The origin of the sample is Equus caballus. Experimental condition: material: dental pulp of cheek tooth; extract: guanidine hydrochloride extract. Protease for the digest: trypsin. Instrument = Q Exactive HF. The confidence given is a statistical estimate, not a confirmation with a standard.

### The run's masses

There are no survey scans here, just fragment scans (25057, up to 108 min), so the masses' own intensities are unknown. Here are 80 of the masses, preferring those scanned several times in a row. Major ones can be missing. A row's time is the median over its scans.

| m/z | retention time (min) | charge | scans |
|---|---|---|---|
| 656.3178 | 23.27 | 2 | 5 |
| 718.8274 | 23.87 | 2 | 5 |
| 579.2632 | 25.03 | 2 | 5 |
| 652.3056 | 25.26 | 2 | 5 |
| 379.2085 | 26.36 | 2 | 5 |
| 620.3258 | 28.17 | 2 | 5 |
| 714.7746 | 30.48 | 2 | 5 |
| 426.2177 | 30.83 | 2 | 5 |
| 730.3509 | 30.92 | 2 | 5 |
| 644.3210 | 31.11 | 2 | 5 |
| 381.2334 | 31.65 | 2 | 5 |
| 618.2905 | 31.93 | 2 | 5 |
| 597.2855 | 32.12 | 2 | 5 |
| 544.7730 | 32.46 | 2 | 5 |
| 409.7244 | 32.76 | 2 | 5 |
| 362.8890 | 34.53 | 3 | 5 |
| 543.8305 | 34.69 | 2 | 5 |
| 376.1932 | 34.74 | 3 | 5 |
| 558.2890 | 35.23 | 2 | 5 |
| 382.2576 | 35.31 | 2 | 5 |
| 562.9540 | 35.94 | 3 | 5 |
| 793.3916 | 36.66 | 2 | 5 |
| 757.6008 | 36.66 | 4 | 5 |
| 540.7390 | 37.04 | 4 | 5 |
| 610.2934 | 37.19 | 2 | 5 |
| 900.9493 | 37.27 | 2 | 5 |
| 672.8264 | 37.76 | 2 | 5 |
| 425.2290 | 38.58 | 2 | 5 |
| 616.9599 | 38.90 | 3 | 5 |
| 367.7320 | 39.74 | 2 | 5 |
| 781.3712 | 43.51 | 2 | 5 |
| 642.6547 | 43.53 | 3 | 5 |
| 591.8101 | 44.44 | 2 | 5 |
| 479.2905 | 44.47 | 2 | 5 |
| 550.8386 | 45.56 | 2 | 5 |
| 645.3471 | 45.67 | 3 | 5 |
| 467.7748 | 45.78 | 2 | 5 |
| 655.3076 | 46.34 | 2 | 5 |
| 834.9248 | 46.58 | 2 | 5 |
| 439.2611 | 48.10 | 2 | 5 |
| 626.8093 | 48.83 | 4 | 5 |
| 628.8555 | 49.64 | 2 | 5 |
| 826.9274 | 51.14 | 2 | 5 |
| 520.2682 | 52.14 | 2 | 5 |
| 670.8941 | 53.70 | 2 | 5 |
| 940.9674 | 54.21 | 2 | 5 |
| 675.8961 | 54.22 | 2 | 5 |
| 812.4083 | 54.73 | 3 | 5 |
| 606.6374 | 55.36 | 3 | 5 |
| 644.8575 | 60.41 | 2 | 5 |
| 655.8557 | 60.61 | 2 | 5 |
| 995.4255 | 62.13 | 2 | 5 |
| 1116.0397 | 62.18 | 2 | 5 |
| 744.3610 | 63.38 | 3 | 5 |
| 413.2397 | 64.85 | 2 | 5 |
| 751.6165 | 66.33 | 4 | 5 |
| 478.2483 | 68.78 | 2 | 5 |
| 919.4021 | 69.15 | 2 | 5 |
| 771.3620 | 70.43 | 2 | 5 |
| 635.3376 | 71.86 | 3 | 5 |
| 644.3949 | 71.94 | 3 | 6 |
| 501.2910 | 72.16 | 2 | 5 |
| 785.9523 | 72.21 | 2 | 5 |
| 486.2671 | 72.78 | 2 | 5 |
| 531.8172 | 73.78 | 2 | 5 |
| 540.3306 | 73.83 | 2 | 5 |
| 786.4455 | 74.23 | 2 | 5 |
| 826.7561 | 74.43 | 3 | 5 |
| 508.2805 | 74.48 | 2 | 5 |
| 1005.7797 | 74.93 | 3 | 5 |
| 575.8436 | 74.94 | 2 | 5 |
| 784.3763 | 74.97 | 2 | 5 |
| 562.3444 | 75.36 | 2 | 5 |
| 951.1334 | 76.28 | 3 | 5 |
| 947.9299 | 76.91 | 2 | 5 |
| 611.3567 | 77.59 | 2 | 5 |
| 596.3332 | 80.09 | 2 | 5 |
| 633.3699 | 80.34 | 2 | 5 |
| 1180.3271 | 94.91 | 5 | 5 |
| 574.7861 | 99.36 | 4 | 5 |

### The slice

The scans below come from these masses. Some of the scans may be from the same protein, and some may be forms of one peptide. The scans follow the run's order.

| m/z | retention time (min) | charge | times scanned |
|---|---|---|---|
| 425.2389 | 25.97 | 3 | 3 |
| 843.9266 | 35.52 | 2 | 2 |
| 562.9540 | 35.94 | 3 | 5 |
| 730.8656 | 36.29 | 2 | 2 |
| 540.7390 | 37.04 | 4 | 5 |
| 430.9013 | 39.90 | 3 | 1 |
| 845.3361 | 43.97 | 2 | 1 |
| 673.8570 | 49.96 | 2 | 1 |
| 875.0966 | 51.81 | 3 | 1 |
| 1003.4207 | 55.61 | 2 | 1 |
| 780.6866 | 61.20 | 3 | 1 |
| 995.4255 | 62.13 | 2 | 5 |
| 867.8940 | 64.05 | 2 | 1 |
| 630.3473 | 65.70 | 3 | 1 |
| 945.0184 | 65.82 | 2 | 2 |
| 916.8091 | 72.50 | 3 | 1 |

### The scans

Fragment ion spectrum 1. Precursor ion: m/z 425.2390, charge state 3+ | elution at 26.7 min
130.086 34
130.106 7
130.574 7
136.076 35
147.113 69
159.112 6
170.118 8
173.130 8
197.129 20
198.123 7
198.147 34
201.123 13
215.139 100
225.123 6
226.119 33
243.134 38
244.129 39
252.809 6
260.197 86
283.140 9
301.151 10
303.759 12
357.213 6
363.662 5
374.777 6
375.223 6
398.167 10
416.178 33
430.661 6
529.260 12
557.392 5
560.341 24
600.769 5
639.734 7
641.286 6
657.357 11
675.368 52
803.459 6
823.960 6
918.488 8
Sequence: IELDKN(deam)GKDLK
Certainty: firm
Fragment assignments:
  147.113 y1
  260.197 y2
  375.223 y3
  560.341 y5
  675.368 y6
  803.459 y7
  918.488 y8
  243.134 b2
  130.086 y1-NH3
  357.213 y3-H2O
  657.357 y6-H2O
  225.123 b2-H2O
  215.139 a2
  244.129 int. DK
  301.151 int. KN(deam)G
  416.178 int. DKN(deam)G

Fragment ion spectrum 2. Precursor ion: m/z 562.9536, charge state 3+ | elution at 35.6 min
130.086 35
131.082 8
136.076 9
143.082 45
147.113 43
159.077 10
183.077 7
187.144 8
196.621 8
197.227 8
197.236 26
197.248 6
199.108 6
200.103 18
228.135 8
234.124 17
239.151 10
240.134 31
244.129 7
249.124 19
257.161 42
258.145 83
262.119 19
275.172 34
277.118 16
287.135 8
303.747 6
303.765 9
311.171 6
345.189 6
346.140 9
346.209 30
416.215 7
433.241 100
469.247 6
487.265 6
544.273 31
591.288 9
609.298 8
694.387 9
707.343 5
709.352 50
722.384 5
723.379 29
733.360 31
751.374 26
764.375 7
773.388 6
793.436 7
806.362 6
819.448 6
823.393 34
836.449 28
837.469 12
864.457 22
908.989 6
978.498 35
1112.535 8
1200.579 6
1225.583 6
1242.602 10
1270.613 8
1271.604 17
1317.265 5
Sequence: AATSRYTLNFESAQK
Certainty: firm
Fragment assignments:
  147.113 y1
  275.172 y2
  346.209 y3
  433.241 y4
  709.352 y6
  823.393 y7
  1200.579 y10
  143.082 b2
  244.129 b3
  487.265 b5
  751.374 b7
  864.457 b8
  978.498 b9
  130.086 y1-NH3
  257.161 y2-H2O
  258.145 y2-NH3
  416.215 y4-NH3
  544.273 y5-H2O
  806.362 y7-NH3
  764.375 y13-NH3²⁺
  469.247 b5-H2O
  733.360 b7-H2O
  723.379 a7
  131.082 int. SA-CO
  159.077 int. SA
  200.103 int. AQ
  228.135 int. LN
  234.124 int. NF-CO
  249.124 int. FE-CO
  262.119 int. NF
  277.118 int. FE
  287.135 int. SAQ
  345.189 int. TSR
  136.076 Y immonium

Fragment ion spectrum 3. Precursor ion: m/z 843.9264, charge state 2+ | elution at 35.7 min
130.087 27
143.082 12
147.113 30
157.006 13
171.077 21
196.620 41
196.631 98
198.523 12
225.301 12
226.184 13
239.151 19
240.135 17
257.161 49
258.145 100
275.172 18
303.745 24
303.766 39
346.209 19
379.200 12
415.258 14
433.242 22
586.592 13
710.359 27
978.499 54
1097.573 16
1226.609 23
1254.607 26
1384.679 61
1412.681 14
The same neutral mass as scan 2, at another charge and at about the same time. Recurring here: scan 2's b2, b9, y1, y2, y3 and y4.
Sequence: AATSRYTLNFESAQK
Certainty: good
Fragment assignments:
  147.113 y1
  275.172 y2
  346.209 y3
  433.242 y4
  143.082 b2
  978.499 b9
  1254.607 b11
  1412.681 b13
  130.087 y1-NH3
  257.161 y2-H2O
  258.145 y2-NH3
  1226.609 a11
  1384.679 a13

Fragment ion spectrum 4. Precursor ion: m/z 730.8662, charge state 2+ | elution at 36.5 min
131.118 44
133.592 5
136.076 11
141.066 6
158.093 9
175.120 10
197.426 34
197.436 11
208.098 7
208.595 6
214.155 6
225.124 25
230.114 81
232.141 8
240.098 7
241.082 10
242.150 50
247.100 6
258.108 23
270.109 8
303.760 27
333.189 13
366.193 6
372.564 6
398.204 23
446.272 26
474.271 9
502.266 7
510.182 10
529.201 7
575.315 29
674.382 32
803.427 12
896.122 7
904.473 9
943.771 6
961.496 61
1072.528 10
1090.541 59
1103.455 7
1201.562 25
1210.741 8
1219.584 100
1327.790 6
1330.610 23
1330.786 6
Sequence: IQEEGTEVELTGR
Certainty: firm
Fragment assignments:
  175.120 y1
  232.141 y2
  333.189 y3
  446.272 y4
  575.315 y5
  674.382 y6
  803.427 y7
  904.473 y8
  961.496 y9
  1090.541 y10
  1219.584 y11
  242.150 b2
  158.093 y1-NH3
  1072.528 y10-H2O
  1201.562 y11-H2O
  1330.610 y12-NH3
  225.124 b2-NH3
  214.155 a2
  230.114 int. QE-CO
  240.098 int. QE-H2O
  258.108 int. QE

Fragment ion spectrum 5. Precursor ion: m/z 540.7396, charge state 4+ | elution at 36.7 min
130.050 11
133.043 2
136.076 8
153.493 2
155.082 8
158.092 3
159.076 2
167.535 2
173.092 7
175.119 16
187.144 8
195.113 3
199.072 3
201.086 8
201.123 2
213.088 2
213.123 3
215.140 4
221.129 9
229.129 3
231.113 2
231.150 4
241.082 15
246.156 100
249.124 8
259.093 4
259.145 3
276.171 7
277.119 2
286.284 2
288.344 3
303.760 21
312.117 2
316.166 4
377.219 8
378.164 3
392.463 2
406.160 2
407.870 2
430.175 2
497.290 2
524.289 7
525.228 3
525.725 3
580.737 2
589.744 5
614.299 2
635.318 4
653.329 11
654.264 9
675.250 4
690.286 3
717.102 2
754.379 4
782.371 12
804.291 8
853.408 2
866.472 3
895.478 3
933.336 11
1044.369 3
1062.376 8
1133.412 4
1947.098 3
Sequence: KFTFEEAEEEC(cam)ENRDAR
Certainty: firm
Fragment assignments:
  175.119 y1
  246.156 y2
  259.145 y4²⁺
  316.166 y5²⁺
  525.228 y8²⁺
  589.744 y9²⁺
  654.264 y10²⁺
  276.171 b2
  377.219 b3
  524.289 b4
  653.329 b5
  782.371 b6
  853.408 b7
  158.092 y1-NH3
  229.129 y2-NH3
  614.299 y5-NH3
  580.737 y9-H2O²⁺
  635.318 b5-H2O
  754.379 a6
  173.092 int. EA-CO
  201.086 int. EA
  221.129 int. FT-CO
  231.113 int. FT-H2O
  241.082 int. EE-H2O
  249.124 int. FT
  259.093 int. EE
  277.119 int. FE
  378.164 int. TFE
  406.160 int. FEE
  133.043 C(cam) immonium
  525.725 y8²⁺ M+1

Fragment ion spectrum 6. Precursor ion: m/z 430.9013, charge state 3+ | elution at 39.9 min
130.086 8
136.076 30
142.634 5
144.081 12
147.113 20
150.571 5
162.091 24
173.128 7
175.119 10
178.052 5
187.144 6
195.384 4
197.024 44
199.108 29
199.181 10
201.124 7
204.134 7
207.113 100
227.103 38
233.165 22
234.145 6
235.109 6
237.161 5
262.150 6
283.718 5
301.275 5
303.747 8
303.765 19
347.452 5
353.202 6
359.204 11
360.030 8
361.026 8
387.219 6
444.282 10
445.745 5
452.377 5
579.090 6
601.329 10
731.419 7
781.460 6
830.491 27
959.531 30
Sequence: SFPEVMRPISK
Certainty: firm
Fragment assignments:
  147.113 y1
  234.145 y2
  444.282 y4
  731.419 y6
  830.491 y7
  959.531 y8
  235.109 b2
  130.086 y1-NH3
  207.113 a2
  387.219 int. VMR

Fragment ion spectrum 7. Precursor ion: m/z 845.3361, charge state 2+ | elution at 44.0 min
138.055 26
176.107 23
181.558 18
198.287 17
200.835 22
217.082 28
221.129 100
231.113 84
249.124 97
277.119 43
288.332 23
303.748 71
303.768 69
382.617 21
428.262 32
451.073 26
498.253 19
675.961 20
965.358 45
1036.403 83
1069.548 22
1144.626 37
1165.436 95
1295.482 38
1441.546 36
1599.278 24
Sequence: FTFEEAEEEC(cam)ENR
Certainty: good
Fragment assignments:
  965.358 y7
  1036.403 y8
  1165.436 y9
  1441.546 y11
  249.124 b2
  231.113 b2-H2O
  221.129 a2
  277.119 int. FE

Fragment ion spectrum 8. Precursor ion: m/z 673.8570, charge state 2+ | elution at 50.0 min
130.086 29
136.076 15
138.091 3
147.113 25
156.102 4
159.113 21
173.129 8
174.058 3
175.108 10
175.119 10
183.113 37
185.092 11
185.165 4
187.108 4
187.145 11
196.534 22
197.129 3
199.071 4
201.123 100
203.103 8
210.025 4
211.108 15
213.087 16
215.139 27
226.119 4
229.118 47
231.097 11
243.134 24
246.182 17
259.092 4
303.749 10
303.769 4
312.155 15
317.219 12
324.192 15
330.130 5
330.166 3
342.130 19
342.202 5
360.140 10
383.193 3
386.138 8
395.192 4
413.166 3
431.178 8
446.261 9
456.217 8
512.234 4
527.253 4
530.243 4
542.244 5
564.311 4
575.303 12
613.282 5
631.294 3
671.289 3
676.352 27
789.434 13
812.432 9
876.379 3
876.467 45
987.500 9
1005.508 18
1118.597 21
Sequence: EVLESLTEEAVK
Certainty: firm
Fragment assignments:
  147.113 y1
  246.182 y2
  317.219 y3
  446.261 y4
  575.303 y5
  676.352 y6
  789.434 y7
  876.467 y8
  1005.508 y9
  1118.597 y10
  229.118 b2
  342.202 b3
  130.086 y1-NH3
  330.166 y6-NH3²⁺
  987.500 y9-H2O
  211.108 b2-H2O
  324.192 b3-H2O
  201.123 a2
  187.145 int. LT-CO
  197.129 int. LT-H2O
  203.103 int. TE-CO
  213.087 int. TE-H2O
  215.139 int. LT
  231.097 int. TE
  243.134 int. LE
  259.092 int. EE
  330.130 int. EEA
  342.130 int. TEE-H2O
  360.140 int. TEE
  431.178 int. TEEA

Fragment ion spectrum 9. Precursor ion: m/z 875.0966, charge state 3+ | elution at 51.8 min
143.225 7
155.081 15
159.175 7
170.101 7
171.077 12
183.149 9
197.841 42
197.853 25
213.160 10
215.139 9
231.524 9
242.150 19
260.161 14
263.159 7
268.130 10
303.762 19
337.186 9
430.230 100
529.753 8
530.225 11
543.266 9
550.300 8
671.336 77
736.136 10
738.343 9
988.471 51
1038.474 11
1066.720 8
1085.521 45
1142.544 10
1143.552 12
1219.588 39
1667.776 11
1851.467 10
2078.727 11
Sequence: unassigned

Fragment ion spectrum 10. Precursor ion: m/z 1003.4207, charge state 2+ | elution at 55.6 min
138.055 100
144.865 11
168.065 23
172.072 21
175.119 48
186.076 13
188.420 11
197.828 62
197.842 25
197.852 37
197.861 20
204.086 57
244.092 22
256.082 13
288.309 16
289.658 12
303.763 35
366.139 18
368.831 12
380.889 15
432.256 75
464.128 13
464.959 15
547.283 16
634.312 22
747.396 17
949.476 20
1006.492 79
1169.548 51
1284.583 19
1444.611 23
Sequence: NGFDQC(cam)DYGW(ox)LSDASVR
Certainty: good
Fragment assignments:
  175.119 y1
  432.256 y4
  547.283 y5
  634.312 y6
  747.396 y7
  949.476 y8
  1006.492 y9
  1169.548 y10
  1284.583 y11
  1444.611 y12
  172.072 b2
  244.092 int. DQ

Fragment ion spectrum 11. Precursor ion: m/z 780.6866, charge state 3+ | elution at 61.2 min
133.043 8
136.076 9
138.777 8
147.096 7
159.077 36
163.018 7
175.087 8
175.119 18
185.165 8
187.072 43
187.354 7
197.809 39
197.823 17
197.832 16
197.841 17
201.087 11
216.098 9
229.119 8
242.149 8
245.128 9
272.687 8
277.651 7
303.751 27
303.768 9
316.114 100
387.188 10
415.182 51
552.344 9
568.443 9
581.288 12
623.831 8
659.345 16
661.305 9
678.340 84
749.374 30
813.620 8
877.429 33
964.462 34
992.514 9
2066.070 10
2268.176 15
Sequence: DAEVVLC(cam)GGTENMSQAPFC(cam)VR
Certainty: good
Fragment assignments:
  175.119 y1
  581.288 y4
  678.340 y5
  749.374 y6
  877.429 y7
  964.462 y8
  187.072 b2
  316.114 b3
  415.182 b4
  661.305 y5-NH3
  159.077 a2
  387.188 a4
  201.087 int. AE
  216.098 int. SQ
  229.119 int. EV
  245.128 int. PF
  133.043 C(cam) immonium

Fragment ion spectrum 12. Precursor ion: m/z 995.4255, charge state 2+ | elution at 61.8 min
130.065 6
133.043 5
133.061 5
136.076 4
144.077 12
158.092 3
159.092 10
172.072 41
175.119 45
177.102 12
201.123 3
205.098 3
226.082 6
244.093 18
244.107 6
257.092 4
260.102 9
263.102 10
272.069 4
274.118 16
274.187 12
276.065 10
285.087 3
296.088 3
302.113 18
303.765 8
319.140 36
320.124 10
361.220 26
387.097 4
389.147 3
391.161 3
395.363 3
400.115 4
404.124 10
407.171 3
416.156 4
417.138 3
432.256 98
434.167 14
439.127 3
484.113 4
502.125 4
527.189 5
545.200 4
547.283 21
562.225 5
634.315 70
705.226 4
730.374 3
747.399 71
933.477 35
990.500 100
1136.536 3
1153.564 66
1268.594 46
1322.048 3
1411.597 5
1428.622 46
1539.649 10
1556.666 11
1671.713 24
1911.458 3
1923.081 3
Relative to scan 10, the neutral mass is about 15.99 Da lighter. Shared peaks include that scan's b2, y1, y4, y5, y6 and y7. Moved by the same mass: that scan's y8 to 933.477, y9 to 990.500, y10 to 1153.564, y11 to 1268.594, y12 to 1428.622.
Sequence: NGFDQC(cam)DYGWLSDASVR
Certainty: firm
Fragment assignments:
  175.119 y1
  274.187 y2
  361.220 y3
  432.256 y4
  547.283 y5
  634.315 y6
  747.399 y7
  933.477 y8
  990.500 y9
  1153.564 y10
  1268.594 y11
  1428.622 y12
  1671.713 y14
  172.072 b2
  319.140 b3
  434.167 b4
  562.225 b5
  158.092 y1-NH3
  730.374 y7-NH3
  1136.536 y10-NH3
  1411.597 y12-NH3
  1539.649 y13-NH3
  302.113 b3-NH3
  416.156 b4-H2O
  417.138 b4-NH3
  545.200 b5-NH3
  705.226 b6-NH3
  144.077 a2
  177.102 int. GF-CO
  201.123 int. LS
  205.098 int. GF
  244.093 int. DQ
  244.107 int. GW
  263.102 int. FD
  276.065 int. C(cam)D
  320.124 int. GFD
  391.161 int. FDQ
  404.124 int. DQC(cam)
  407.171 int. YGW
  439.127 int. C(cam)DY
  133.043 C(cam) immonium
  136.076 Y immonium
  159.092 W immonium

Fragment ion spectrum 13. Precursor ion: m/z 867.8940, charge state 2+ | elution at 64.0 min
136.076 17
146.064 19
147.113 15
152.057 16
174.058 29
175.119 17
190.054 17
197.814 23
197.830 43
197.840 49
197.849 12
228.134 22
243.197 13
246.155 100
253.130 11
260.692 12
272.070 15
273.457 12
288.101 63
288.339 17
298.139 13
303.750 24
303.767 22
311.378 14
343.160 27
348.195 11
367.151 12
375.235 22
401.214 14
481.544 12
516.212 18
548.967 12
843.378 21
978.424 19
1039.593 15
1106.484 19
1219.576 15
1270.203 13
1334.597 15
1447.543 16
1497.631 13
Sequence: (ac)-MNLDIQC(cam)EQLSDAR
Certainty: firm
Fragment assignments:
  175.119 y1
  246.155 y2
  978.424 y8
  1106.484 y9
  1219.576 y10
  1334.597 y11
  174.058 b1
  288.101 b2
  516.212 b4
  146.064 a1
  343.160 int. NLD

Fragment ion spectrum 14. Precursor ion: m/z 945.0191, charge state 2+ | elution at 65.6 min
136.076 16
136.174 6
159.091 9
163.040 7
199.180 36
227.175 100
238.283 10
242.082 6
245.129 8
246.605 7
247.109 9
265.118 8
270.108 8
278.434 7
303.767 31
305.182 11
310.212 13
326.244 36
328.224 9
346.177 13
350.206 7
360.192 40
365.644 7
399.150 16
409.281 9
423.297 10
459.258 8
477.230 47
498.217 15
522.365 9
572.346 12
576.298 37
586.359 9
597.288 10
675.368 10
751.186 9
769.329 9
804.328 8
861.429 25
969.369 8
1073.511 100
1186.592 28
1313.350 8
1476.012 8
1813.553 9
Sequence: LLVYTILPDGEVVGDSAK
Certainty: firm
Fragment assignments:
  305.182 y3
  477.230 y5
  576.298 y6
  675.368 y7
  861.429 y9
  1073.511 y11
  1186.592 y12
  227.175 b2
  326.244 b3
  572.346 b5-H2O
  199.180 a2
  247.109 int. YT-H2O
  265.118 int. YT
  270.108 int. PDG
  310.212 int. TIL-H2O
  328.224 int. TIL
  399.150 int. PDGE
  498.217 int. PDGEV
  597.288 int. PDGEVV
  136.076 Y immonium

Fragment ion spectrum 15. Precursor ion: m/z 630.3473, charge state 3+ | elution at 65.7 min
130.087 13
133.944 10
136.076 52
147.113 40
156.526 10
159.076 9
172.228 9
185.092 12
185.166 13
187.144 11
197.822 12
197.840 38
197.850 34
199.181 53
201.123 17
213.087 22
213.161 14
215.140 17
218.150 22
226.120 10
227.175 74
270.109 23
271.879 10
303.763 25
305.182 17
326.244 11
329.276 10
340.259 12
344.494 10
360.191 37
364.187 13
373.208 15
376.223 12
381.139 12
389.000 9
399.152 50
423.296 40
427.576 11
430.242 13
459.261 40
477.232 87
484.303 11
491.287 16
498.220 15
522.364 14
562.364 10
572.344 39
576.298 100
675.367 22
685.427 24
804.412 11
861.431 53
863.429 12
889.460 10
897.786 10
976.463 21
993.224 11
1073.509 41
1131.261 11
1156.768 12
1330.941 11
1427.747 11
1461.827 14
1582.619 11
The same neutral mass as scan 14, at another charge and at about the same time. The peaks in common include that scan's b2, b3, y3, y5, y6, y7, y9 and y11.
Sequence: LLVYTILPDGEVVGDSAK
Certainty: firm
Fragment assignments:
  147.113 y1
  218.150 y2
  305.182 y3
  477.232 y5
  576.298 y6
  675.367 y7
  804.412 y8
  861.431 y9
  976.463 y10
  1073.509 y11
  227.175 b2
  326.244 b3
  130.087 y1-NH3
  201.123 y2-NH3
  572.344 b5-H2O
  685.427 b6-H2O
  199.181 a2
  159.076 int. SA
  185.092 int. PD-CO
  185.166 int. LV-CO
  187.144 int. TI-CO
  213.087 int. PD
  213.161 int. LV
  215.140 int. TI
  270.109 int. PDG
  364.187 int. VYT
  376.223 int. LVY
  399.152 int. PDGE
  491.287 int. YTIL
  498.220 int. PDGEV
  136.076 Y immonium

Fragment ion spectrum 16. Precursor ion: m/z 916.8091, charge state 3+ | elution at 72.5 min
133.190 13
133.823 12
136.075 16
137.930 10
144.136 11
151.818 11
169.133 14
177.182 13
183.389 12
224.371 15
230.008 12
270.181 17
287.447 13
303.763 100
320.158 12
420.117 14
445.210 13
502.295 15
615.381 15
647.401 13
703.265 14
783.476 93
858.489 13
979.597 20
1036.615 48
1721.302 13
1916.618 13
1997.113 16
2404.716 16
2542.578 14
Sequence: IVGYFVSGC(cam)DPSLM(ox)GIGPVPAINGALK
Certainty: tentative
Fragment assignments:
  502.295 y5
  615.381 y6
  783.476 y8
  979.597 y10
  1036.615 y11
  270.181 b3
  320.158 int. VGY
  420.117 int. SGC(cam)D
  445.210 int. PSLM(ox)
  136.075 Y immonium

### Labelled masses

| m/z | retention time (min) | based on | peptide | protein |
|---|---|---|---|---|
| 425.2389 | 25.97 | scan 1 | IELDKN(deam)GKDLK | VCAN |
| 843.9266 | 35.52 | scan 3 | AATSRYTLNFESAQK | VCAN |
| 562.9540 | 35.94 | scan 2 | AATSRYTLNFESAQK | VCAN |
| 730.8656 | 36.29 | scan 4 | IQEEGTEVELTGR | A2M |
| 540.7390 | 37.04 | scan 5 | KFTFEEAEEEC(cam)ENRDAR | VCAN |
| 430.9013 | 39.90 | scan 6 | SFPEVMRPISK | VCAN |
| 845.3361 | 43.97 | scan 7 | FTFEEAEEEC(cam)ENR | VCAN |
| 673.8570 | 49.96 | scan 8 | EVLESLTEEAVK | A2M |
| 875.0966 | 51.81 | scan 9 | unknown | - |
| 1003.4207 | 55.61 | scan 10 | NGFDQC(cam)DYGW(ox)LSDASVR | VCAN |
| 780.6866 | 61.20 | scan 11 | DAEVVLC(cam)GGTENMSQAPFC(cam)VR | ACAA2 |
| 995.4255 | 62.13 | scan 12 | NGFDQC(cam)DYGWLSDASVR | VCAN |
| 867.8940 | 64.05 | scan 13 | (ac)-MNLDIQC(cam)EQLSDAR | RNH1 |
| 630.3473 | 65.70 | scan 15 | LLVYTILPDGEVVGDSAK | A2M |
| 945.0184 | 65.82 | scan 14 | LLVYTILPDGEVVGDSAK | A2M |
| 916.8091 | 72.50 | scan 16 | IVGYFVSGC(cam)DPSLM(ox)GIGPVPAINGALK (uncertain) | ACAA2, if the peptide is right |

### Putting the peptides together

- Scans 1, 2, 3, 5, 6, 7, 10 and 12: 6 peptides of Versican core protein (VCAN, A0A5F5PVK6). These scans cover residues 70-80, 157-171, 261-277, 290-306 and 2243-2253 of its 3400 residues.
- Scans 4, 8, 14 and 15: 3 peptides of Alpha-2-macroglobulin (A2M, F6RI47). These scans cover residues 326-338, 540-557 and 1168-1179 of its 1476 residues.